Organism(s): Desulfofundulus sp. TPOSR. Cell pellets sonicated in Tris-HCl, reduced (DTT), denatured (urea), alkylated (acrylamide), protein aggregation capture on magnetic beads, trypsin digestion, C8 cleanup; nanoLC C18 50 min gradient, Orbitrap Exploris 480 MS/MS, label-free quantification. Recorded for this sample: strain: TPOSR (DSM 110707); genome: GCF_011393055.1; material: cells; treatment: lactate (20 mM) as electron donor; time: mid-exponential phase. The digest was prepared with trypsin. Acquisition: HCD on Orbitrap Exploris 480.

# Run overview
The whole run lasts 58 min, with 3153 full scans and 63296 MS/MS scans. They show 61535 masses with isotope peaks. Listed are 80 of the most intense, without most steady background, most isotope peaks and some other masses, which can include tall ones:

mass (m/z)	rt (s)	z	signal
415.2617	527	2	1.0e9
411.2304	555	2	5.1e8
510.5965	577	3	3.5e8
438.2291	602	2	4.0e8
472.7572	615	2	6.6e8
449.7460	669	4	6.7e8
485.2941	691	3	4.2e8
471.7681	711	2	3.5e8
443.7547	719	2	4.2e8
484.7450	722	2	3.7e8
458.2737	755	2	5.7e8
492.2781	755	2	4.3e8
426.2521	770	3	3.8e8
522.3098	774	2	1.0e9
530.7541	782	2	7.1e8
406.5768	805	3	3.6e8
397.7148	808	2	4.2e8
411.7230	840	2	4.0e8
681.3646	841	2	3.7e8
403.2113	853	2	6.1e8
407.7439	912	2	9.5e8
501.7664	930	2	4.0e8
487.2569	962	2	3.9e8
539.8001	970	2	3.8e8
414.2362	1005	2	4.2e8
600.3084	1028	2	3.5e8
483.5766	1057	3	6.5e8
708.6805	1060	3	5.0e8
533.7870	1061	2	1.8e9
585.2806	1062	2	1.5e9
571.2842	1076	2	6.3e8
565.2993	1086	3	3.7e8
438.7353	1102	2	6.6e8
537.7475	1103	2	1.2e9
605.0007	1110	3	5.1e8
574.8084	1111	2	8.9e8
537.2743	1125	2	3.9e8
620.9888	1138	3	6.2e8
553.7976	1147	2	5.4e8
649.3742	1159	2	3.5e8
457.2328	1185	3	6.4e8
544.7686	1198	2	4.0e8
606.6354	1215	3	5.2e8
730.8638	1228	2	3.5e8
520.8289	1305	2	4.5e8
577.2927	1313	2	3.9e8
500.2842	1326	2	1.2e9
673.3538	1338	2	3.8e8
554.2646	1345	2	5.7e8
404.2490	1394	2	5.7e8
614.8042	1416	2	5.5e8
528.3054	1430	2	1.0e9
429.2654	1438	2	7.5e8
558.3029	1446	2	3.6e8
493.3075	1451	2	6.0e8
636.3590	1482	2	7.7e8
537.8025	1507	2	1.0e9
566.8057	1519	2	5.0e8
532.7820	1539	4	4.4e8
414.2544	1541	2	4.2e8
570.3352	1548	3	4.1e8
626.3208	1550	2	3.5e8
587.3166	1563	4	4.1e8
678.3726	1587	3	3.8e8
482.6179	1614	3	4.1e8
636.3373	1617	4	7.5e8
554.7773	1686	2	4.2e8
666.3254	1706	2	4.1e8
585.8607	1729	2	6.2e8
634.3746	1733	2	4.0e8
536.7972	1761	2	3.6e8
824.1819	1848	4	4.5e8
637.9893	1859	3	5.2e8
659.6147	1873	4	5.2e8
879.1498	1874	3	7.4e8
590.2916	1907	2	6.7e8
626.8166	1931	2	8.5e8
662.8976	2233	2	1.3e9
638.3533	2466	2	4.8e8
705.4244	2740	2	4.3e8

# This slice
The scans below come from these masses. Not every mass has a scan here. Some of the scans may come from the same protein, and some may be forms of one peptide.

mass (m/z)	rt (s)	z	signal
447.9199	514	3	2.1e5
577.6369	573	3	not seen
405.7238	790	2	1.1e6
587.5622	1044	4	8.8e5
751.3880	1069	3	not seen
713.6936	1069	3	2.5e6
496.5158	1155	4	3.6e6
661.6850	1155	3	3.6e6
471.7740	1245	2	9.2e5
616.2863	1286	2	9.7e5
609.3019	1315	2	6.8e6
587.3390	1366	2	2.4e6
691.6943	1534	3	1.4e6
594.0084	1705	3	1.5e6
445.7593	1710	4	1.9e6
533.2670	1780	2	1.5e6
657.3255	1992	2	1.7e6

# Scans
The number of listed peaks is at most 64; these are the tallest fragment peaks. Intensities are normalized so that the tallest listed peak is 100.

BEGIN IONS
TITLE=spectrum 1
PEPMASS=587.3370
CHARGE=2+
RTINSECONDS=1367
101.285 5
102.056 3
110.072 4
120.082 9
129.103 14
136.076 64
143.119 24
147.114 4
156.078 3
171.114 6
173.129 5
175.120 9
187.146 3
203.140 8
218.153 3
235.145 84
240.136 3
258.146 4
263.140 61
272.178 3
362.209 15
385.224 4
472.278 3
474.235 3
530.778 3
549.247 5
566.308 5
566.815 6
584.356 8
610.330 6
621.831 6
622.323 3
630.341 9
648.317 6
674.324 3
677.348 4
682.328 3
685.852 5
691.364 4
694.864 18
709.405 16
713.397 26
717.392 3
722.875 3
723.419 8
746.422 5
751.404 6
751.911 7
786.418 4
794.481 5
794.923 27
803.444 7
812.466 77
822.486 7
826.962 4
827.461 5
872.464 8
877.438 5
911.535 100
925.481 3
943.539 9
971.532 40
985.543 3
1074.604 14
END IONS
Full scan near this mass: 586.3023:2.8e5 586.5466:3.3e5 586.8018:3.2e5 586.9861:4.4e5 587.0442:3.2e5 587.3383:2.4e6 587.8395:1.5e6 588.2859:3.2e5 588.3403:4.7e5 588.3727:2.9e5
Best candidate: VYVVERGPAIA [almost certain, 99%]
Ion assignments: 102.056 imm. E; 136.076 imm. Y; 203.140 y2; 235.145 a2; 263.140 b2; 362.209 b3; 385.224 int(VER); 584.356 y6; 713.397 y7; 746.422 b6; 786.418 b7-NH3; 803.444 b7; 812.466 y8; 911.535 y9; 943.539 a9; 971.532 b9; 1074.604 y10

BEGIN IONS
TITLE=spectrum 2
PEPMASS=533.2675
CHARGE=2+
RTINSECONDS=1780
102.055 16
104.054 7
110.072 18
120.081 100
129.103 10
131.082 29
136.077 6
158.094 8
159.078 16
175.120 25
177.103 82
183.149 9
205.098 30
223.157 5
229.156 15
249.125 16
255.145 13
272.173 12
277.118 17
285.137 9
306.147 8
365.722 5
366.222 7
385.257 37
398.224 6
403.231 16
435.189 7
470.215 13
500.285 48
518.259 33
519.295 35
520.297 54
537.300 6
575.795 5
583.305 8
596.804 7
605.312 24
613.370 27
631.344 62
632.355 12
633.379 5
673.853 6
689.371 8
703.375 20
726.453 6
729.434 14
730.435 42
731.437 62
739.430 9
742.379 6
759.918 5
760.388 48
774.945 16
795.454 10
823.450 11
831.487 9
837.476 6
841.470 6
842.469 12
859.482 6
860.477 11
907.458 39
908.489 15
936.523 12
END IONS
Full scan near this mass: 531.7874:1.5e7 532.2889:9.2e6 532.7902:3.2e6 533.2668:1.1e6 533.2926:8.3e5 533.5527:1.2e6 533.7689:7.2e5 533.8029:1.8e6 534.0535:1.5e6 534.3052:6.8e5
Best candidate: SAFEIDLDR [almost certain, 99%]
Ion assignments: 102.055 imm. E; 120.081 imm. F; 131.082 a2; 158.094 y1-NH3; 159.078 b2; 175.120 y1; 306.147 b3; 403.231 y3; 435.189 b4; 518.259 y4; 631.344 y5; 742.379 y6-H2O; 760.388 y6; 907.458 y7

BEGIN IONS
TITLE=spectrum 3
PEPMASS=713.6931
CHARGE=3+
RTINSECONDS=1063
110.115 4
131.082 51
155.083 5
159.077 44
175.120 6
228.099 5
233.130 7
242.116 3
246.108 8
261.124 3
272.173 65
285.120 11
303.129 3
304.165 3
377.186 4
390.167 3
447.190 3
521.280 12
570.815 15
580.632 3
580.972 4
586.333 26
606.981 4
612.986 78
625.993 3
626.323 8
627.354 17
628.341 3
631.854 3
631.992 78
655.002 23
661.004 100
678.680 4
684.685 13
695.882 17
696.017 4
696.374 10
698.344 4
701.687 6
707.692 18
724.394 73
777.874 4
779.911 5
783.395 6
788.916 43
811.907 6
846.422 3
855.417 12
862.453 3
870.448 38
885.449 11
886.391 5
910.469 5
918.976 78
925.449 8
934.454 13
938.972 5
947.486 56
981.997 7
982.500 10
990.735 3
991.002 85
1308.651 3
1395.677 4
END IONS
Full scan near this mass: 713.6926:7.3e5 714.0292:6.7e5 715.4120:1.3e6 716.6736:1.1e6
Best candidate: SASGPYEGHLVRPSDGKEPR [almost certain, 99%]
Ion assignments: 131.082 a2; 155.083 int(GP); 159.077 b2; 175.120 y1; 228.099 b3-H2O; 233.130 int(PY-CO); 242.116 int(SGP); 246.108 b3; 261.124 int(PY); 272.173 y2; 285.120 b4-H2O; 303.129 b4; 390.167 int(PYE); 447.190 int(GPYE); 521.280 y9++; 570.815 y10++; 586.333 y5; 627.354 y11++; 631.992 y17+++; 661.004 y18+++; 684.685 y19+++; 695.882 y12++; 707.692 precursor-H2O+++; 724.394 y13++; 779.911 y14-H2O++; 788.916 y14++; 870.448 y15++; 885.449 y8; 910.469 y16-NH3++; 918.976 y16++; 925.449 b18-H2O++; 934.454 b18++; 938.972 y17-NH3++; 947.486 y17++; 981.997 y18-H2O++; 982.500 y18-H2O++ M+1; 991.002 y18++

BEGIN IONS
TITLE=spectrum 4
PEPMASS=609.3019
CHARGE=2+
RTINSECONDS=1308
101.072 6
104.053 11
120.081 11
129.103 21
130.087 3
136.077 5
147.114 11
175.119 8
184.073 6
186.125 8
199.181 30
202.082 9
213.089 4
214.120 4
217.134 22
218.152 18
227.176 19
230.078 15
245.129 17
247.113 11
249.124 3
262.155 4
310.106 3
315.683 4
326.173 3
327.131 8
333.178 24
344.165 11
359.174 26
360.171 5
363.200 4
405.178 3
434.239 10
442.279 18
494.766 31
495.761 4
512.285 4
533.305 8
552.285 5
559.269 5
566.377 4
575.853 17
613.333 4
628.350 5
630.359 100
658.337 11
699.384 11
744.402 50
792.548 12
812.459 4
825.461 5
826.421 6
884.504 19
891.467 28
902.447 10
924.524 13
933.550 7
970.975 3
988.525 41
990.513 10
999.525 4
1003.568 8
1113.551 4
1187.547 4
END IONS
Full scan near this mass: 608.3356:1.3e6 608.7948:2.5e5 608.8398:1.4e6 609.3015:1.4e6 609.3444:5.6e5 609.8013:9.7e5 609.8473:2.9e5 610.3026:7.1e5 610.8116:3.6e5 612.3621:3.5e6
Best candidate: NDPFNPVATSR [almost certain, 99%]
Ion assignments: 120.081 imm. F; 175.119 y1; 202.082 a2; 213.089 int(DP); 217.134 int(PF-CO); 230.078 b2; 245.129 int(PF); 262.155 y2; 310.106 b3-NH3; 315.683 y6++; 327.131 b3; 359.174 int(PFN); 363.200 y3; 434.239 y4; 494.766 y9++; 533.305 y5; 552.285 y10++; 613.333 y6-NH3; 630.359 y6; 744.402 y7; 891.467 y8; 988.525 y9

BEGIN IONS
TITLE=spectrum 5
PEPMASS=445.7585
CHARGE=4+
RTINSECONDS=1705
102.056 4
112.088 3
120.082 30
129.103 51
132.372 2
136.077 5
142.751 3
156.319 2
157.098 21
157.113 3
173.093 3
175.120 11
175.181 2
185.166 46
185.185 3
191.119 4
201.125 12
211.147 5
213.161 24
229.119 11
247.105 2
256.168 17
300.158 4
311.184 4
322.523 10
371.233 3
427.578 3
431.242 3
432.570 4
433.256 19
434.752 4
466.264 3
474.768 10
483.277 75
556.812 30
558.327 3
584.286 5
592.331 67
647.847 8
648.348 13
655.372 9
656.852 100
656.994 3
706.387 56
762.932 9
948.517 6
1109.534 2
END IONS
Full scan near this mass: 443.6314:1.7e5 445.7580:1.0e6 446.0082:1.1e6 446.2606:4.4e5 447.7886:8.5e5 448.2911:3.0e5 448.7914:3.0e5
Best candidate: GVVLVEAFPGRPVHFR [almost certain, 99%]
Ion assignments: 102.056 imm. E; 112.088 imm. R-NH3; 120.082 imm. F; 129.103 a2; 157.098 b2; 175.120 y1; 185.166 int(VL-CO); 201.125 int(VE-CO); 213.161 int(VL); 229.119 int(VE); 256.168 b3; 300.158 int(VEA); 311.184 int(PGR); 322.523 y8+++; 434.752 y7++; 474.768 y8-NH3++; 483.277 y8++; 556.812 y9++; 592.331 y10++; 647.847 y11-H2O++; 648.348 y11-H2O++ M+1; 655.372 y5; 656.852 y11++; 706.387 y12++; 762.932 y13++; 948.517 y8-NH3

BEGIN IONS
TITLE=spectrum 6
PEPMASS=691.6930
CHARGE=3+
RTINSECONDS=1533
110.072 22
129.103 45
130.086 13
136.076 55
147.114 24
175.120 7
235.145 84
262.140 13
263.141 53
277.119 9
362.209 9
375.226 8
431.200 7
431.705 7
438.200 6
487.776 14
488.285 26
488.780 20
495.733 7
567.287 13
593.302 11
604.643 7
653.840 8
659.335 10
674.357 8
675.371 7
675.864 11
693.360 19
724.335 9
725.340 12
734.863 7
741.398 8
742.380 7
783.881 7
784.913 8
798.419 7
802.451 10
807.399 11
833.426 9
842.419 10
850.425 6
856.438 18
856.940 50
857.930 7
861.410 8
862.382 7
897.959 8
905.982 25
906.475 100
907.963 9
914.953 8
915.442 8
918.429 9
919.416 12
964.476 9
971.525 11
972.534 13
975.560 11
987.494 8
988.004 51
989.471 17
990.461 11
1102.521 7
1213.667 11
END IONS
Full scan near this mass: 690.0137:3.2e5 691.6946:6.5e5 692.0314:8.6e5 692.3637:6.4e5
Compared with scan 1, this peptide measures about 899.40 Da heavier. Recurring here: that scan's b2, b3 and b9. Shifted by that mass: that scan's y2 to 1102.521 (y10 here).
Best candidate: VYVVERGPAIAGHMSMLDK [almost certain, 99%]
Ion assignments: 110.072 imm. H; 129.103 y1-H2O; 130.086 y1-NH3; 136.076 imm. Y; 147.114 y1; 235.145 a2; 262.140 y2; 263.141 b2; 362.209 b3; 375.226 y3; 431.200 y7++; 431.705 y7++ M+1; 593.302 y5; 675.371 b13++; 724.335 y6; 742.380 y14++; 856.438 y16++; 861.410 y7; 897.959 b17-NH3++; 905.982 y17++; 906.475 b17++; 918.429 y8; 971.525 b9; 972.534 b9 M+1; 987.494 y18++; 989.471 y9; 1102.521 y10

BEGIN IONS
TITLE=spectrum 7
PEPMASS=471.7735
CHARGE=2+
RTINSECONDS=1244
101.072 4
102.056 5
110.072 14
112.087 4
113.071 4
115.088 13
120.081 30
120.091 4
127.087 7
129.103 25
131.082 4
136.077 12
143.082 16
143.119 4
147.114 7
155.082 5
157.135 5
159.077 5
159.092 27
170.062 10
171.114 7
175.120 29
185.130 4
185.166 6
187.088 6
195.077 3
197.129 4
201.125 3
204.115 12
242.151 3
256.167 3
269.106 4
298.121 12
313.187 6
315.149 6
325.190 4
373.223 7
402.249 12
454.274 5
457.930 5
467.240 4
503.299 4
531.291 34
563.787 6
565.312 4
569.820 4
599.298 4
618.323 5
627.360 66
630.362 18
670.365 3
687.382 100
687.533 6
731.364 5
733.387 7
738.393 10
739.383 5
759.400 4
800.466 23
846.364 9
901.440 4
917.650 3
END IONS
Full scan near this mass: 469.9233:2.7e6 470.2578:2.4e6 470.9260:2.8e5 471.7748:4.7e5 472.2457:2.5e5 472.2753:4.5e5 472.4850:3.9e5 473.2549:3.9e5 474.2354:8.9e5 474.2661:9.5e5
Best candidate: AALGVELNR [almost certain, 99%]
Ion assignments: 102.056 imm. E; 112.087 imm. R-NH3; 115.088 a2; 143.082 b2; 175.120 y1; 242.151 int(ALG); 256.167 b3; 313.187 b4; 402.249 y3; 531.291 y4; 630.362 y5; 687.382 y6; 800.466 y7

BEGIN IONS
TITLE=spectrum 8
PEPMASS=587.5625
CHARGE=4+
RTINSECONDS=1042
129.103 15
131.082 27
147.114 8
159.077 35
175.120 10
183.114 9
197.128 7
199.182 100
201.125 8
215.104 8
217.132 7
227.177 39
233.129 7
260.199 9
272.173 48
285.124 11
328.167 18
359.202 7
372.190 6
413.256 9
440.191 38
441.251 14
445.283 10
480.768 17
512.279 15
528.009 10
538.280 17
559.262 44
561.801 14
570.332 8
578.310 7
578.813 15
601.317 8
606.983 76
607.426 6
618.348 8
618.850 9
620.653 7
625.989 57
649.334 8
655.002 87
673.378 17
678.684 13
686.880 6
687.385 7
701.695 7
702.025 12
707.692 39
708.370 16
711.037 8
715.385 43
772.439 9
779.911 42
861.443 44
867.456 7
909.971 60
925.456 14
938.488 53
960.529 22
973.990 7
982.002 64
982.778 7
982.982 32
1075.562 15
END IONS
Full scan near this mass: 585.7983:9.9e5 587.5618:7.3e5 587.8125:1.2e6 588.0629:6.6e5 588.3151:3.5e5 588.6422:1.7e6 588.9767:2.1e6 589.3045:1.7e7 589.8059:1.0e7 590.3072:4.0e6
Best candidate: ILSASGPYEGHLVRPSD[-18.0106]GKEPR [less likely, 35%] / ILSASGPYEGHLVRPS[-18.0106]DGKEPR [less likely, 35%] / ILSASGPYEGHLVRPSDGKE[-18.0106]PR [less likely, 20%]
The peaks do not settle the modification site.
Ion assignments, taking the likeliest candidate: 131.082 int(SA-CO); 159.077 int(SA); 175.120 y1; 183.114 int(LS-H2O); 199.182 a2; 201.125 int(LS); 227.177 b2; 272.173 y2; 512.279 y9++; 561.801 y10++; 606.983 b18+++; 618.348 y11++; 618.850 y11++ M+1; 625.989 y17+++; 655.002 y18+++; 678.684 y19+++; 686.880 y12++; 687.385 y12++ M+1; 707.692 y20+++; 715.385 y13++; 779.911 y14++; 861.443 y15++; 909.971 b18++; 938.488 y17++; 982.002 y18++

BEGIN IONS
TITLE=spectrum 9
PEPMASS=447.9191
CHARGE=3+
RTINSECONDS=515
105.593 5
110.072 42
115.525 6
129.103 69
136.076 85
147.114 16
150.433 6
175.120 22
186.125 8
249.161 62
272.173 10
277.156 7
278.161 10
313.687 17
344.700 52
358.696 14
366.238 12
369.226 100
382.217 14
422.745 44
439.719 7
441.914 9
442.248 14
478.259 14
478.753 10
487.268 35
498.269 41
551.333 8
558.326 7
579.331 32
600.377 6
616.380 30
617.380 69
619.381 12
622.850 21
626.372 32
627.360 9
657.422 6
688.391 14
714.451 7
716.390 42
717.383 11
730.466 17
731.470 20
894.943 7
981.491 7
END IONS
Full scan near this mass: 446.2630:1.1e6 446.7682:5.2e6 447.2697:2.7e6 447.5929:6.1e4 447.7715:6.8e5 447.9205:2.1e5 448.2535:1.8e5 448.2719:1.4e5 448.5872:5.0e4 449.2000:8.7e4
Best candidate: PERPVHKEPPR [almost certain, 99%]
Ion assignments: 110.072 imm. H; 175.120 y1; 272.173 y2; 313.687 y5++; 358.696 b6++; 369.226 y3; 382.217 y6++; 422.745 b7++; 441.914 precursor-H2O+++; 442.248 precursor-NH3+++; 478.259 b8-H2O++; 478.753 b8-NH3++; 487.268 b8++; 498.269 y4; 551.333 a5; 558.326 y9++; 579.331 b5; 622.850 y10++; 626.372 y5; 688.391 a6; 716.390 b6

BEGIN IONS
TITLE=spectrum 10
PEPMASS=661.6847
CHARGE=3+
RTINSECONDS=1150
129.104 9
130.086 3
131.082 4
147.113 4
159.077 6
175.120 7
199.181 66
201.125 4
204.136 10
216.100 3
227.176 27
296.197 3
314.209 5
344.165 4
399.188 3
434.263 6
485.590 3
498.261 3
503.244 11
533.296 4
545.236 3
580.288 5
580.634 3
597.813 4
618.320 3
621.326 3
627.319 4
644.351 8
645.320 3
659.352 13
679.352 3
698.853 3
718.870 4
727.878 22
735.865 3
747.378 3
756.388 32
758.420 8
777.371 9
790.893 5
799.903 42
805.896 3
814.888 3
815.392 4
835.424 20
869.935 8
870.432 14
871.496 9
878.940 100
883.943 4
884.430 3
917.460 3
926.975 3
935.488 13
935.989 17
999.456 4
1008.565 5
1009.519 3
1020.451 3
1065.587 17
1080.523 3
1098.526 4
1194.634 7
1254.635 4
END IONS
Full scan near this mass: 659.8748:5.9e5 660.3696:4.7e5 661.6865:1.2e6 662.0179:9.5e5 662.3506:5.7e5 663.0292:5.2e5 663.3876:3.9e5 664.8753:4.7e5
Best candidate: ILSASGPYEGHLVRPSDGK [almost certain, 99%]
Ion assignments: 129.104 y1-H2O; 130.086 y1-NH3; 131.082 int(SA-CO); 147.113 y1; 159.077 int(SA); 199.181 a2; 201.125 int(LS); 204.136 y2; 216.100 int(ASG); 227.176 b2; 296.197 b3-H2O; 314.209 b3; 503.244 y5; 533.296 y10++; 597.813 y11++; 659.352 y6; 679.352 y12++; 718.870 y13-H2O++; 727.878 y13++; 747.378 y14-H2O++; 756.388 y14++; 758.420 y7; 790.893 y15-H2O++; 799.903 y15++; 835.424 y16++; 869.935 y17-H2O++; 870.432 y17-NH3++; 878.940 y17++; 926.975 y18-NH3++; 935.488 y18++; 935.989 y18++ M+1; 1008.565 y9; 1065.587 y10; 1194.634 y11

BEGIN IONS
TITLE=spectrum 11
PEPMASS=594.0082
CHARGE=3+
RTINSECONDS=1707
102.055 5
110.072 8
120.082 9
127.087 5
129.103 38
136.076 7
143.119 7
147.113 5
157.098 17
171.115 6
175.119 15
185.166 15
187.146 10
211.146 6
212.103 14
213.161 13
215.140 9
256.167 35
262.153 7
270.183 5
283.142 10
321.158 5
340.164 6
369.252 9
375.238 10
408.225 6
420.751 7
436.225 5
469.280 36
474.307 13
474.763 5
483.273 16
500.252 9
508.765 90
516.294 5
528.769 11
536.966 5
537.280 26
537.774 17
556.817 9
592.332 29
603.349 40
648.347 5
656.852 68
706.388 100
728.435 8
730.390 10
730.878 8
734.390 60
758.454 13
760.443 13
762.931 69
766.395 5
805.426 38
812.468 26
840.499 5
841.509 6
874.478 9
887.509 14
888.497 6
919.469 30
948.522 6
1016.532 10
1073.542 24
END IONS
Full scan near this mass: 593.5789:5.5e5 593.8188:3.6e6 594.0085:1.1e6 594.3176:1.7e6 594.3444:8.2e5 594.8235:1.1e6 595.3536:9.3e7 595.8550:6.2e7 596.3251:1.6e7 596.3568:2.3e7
The same neutral mass as scan 5, in a different charge state and at about the same time. Recurring here: scan 5's b3, y1, y8++, y9++, y10++, y11++, y12++ and y13++.
Best candidate: GVVLVEAFPGRPVHFR [almost certain, 99%]
Ion assignments: 102.055 imm. E; 110.072 imm. H; 120.082 imm. F; 129.103 a2; 157.098 b2; 175.119 y1; 185.166 int(VL-CO); 213.161 int(VL); 256.167 b3; 369.252 b4; 474.763 y8-NH3++; 483.273 y8++; 556.817 y9++; 592.332 y10++; 648.347 y11-NH3++; 656.852 y11++; 706.388 y12++; 762.931 y13++; 812.468 y14++; 948.522 y8-NH3

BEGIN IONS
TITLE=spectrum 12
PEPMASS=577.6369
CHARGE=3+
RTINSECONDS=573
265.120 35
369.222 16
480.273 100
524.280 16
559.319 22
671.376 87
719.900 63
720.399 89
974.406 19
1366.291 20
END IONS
Best candidate: EYPPERPVHKEPPR [highly likely, 85%]
Ion assignments: 265.120 a2; 369.222 y3; 480.273 y8++; 671.376 y11++; 719.900 y12++; 720.399 y12++ M+1

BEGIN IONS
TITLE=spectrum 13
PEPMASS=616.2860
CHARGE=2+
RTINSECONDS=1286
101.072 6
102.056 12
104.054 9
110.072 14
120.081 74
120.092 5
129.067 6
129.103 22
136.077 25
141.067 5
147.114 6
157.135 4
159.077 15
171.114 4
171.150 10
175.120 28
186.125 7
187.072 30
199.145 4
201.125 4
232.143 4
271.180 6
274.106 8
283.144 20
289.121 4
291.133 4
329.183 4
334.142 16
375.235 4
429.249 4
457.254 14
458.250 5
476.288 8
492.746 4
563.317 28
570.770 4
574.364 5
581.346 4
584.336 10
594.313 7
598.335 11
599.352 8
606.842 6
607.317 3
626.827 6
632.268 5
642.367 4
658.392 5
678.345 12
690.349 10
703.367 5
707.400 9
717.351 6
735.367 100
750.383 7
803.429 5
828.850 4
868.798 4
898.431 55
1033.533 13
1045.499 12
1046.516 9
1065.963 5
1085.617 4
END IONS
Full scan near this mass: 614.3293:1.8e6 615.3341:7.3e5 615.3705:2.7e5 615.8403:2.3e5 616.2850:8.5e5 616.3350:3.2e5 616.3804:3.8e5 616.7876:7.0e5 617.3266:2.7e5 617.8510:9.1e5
Best candidate: GEFYGDSSTLR [almost certain, 99%]
Ion assignments: 102.056 imm. E; 120.081 imm. F; 136.077 imm. Y; 159.077 a2; 175.120 y1; 187.072 b2; 271.180 y2-NH3; 334.142 b3; 476.288 y4; 563.317 y5; 678.345 y6; 717.351 y7-H2O; 735.367 y7; 898.431 y8; 1045.499 y9

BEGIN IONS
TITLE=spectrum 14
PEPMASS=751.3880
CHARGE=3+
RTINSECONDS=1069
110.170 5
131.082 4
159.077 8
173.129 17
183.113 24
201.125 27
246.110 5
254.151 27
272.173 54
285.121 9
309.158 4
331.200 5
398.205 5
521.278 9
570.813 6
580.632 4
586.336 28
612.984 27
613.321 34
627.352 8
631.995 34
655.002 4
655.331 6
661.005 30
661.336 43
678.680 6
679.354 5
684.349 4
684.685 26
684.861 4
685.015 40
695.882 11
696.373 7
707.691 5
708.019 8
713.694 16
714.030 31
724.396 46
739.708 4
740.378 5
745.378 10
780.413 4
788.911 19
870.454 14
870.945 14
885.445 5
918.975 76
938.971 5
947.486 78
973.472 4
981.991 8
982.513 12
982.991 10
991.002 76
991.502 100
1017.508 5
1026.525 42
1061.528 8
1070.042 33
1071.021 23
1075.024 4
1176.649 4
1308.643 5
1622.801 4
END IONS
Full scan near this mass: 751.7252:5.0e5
Compared with scan 3, this peptide measures about 113.08 Da heavier. The peaks in common include that scan's y12++, y13++, y14++, y15++, y16++, y17++, y18+++ and y19+++. Shifted by that mass, divided by the ion's charge: that scan's b18++ to 991.002 (b19++ here).
Best candidate: LSASGPYEGHLVRPSDGKEPR [almost certain, 99%]
Ion assignments: 131.082 int(SA-CO); 159.077 int(SA); 173.129 a2; 183.113 b2-H2O; 201.125 b2; 246.110 int(SAS); 254.151 b3-H2O; 272.173 y2; 398.205 b5-H2O; 521.278 y9++; 570.813 y10++; 586.336 y5; 627.352 y11++; 661.005 y18+++; 661.336 y18+++ M+1; 684.349 b13++; 684.685 y19+++; 685.015 y19+++ M+1; 695.882 y12++; 713.694 y20+++; 714.030 y20+++ M+1; 724.396 y13++; 745.378 precursor-H2O+++; 780.413 y14-NH3++; 788.911 y14++; 870.454 y15++; 885.445 y8; 918.975 y16++; 938.971 y17-NH3++; 947.486 y17++; 981.991 b19-H2O++; 991.002 b19++; 991.502 b19++ M+1; 1017.508 y19-H2O++; 1026.525 y19++; 1061.528 y20-NH3++; 1070.042 y20++

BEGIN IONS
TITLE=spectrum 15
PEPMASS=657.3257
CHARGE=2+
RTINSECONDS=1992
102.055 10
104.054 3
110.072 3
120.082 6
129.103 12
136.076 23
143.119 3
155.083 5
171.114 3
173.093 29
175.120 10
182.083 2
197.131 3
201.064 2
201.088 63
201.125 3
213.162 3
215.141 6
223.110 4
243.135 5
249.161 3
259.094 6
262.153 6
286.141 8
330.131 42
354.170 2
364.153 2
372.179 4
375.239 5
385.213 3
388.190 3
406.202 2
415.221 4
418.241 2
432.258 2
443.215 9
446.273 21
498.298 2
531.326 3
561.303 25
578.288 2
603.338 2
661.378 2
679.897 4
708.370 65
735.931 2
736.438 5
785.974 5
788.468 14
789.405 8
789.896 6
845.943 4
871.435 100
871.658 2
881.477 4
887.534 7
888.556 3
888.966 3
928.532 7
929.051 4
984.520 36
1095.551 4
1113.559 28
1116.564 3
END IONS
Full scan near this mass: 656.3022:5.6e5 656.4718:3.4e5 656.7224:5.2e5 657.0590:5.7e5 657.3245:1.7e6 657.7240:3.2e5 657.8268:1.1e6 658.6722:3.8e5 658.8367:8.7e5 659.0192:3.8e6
Best candidate: AEELYFDALSR [almost certain, 99%]
Ion assignments: 102.055 imm. E; 120.082 imm. F; 136.076 imm. Y; 173.093 a2; 175.120 y1; 201.088 b2; 201.125 int(LS); 215.141 int(EL-CO); 243.135 int(EL); 259.094 int(EE); 262.153 y2; 330.131 b3; 354.170 int(EEL-H2O); 372.179 int(EEL); 375.239 y3; 388.190 int(ELY-H2O); 406.202 int(ELY); 415.221 a4; 443.215 b4; 446.273 y4; 561.303 y5; 708.370 y6; 871.435 y7; 984.520 y8; 1095.551 y9-H2O; 1113.559 y9

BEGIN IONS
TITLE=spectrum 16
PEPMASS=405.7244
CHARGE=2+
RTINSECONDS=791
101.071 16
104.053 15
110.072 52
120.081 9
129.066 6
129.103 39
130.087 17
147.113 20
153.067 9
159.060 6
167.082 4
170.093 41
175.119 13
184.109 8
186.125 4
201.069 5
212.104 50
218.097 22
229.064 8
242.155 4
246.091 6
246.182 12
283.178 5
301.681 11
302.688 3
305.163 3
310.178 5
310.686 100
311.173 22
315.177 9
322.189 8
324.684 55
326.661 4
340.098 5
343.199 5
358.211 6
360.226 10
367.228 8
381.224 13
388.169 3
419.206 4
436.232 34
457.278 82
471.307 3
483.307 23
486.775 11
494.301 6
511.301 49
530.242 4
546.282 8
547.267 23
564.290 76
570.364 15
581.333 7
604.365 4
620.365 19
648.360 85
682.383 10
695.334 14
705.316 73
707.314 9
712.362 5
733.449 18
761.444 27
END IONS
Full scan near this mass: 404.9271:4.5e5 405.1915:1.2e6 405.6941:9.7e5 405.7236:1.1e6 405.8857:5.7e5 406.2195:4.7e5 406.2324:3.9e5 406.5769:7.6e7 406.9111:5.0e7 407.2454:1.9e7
Best candidate: unassigned
Seems to contain ions of: GTRPVHIPNVK (3+), giving 147.113 y1; 246.182 y2; 315.177 b3; 360.226 y3; 457.278 y4; 511.301 b5; 570.364 y5; 648.360 b6; 761.444 b7

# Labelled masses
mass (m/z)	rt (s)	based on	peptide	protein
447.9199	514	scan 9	PERPVHKEPPR	4Fe-4S dicluster domain-containing protein (A0A1M6MWH4)
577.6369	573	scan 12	EYPPERPVHKEPPR	4Fe-4S dicluster domain-containing protein (A0A1M6MWH4)
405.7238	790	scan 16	no label	-
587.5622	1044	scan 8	ILSASGPYEGHLVRPSD[-18.0106]GKEPR (site uncertain)	4Fe-4S dicluster domain-containing protein (A0A1M6MWH4)
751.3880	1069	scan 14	LSASGPYEGHLVRPSDGKEPR	4Fe-4S dicluster domain-containing protein (A0A1M6MWH4)
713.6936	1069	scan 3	SASGPYEGHLVRPSDGKEPR	4Fe-4S dicluster domain-containing protein (A0A1M6MWH4)
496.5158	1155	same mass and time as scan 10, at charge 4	ILSASGPYEGHLVRPSDGK	4Fe-4S dicluster domain-containing protein (A0A1M6MWH4)
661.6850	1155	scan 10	ILSASGPYEGHLVRPSDGK	4Fe-4S dicluster domain-containing protein (A0A1M6MWH4)
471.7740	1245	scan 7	AALGVELNR	4Fe-4S dicluster domain-containing protein (A0A1M6MWH4)
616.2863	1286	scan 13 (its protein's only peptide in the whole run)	GEFYGDSSTLR	Oligosaccharide amylase (A0A1M6EYI8) (rests on one peptide)
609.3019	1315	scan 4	NDPFNPVATSR	4Fe-4S dicluster domain-containing protein (A0A1M6MWH4)
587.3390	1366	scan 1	VYVVERGPAIA	4Fe-4S dicluster domain-containing protein (A0A1M6MWH4)
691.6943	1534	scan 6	VYVVERGPAIAGHMSMLDK	4Fe-4S dicluster domain-containing protein (A0A1M6MWH4)
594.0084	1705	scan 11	GVVLVEAFPGRPVHFR	sbcD
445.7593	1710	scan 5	GVVLVEAFPGRPVHFR	sbcD
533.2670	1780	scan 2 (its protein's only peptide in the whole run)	SAFEIDLDR	Transposase, IS4 family (A0A1M6MPD2) (rests on one peptide)
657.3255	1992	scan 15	AEELYFDALSR	sbcD

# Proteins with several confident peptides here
- Scans 1, 3, 4, 6, 7, 8, 9, 10, 12 and 14: 10 peptides of 4Fe-4S dicluster domain-containing protein (SAMN02745219_03545, A0A1M6MWH4, Desulfofundulus thermosubterraneus). These scans cover residues 34-52, 223-244, 370-378, 384-394 and 439-452 of its 535 residues.
- Scans 5, 11 and 15: 2 peptides of Nuclease SbcCD subunit D (sbcD, A0A1M6H9T6, Desulfofundulus thermosubterraneus). These scans cover residues 63-73 and 270-285 of its 414 residues.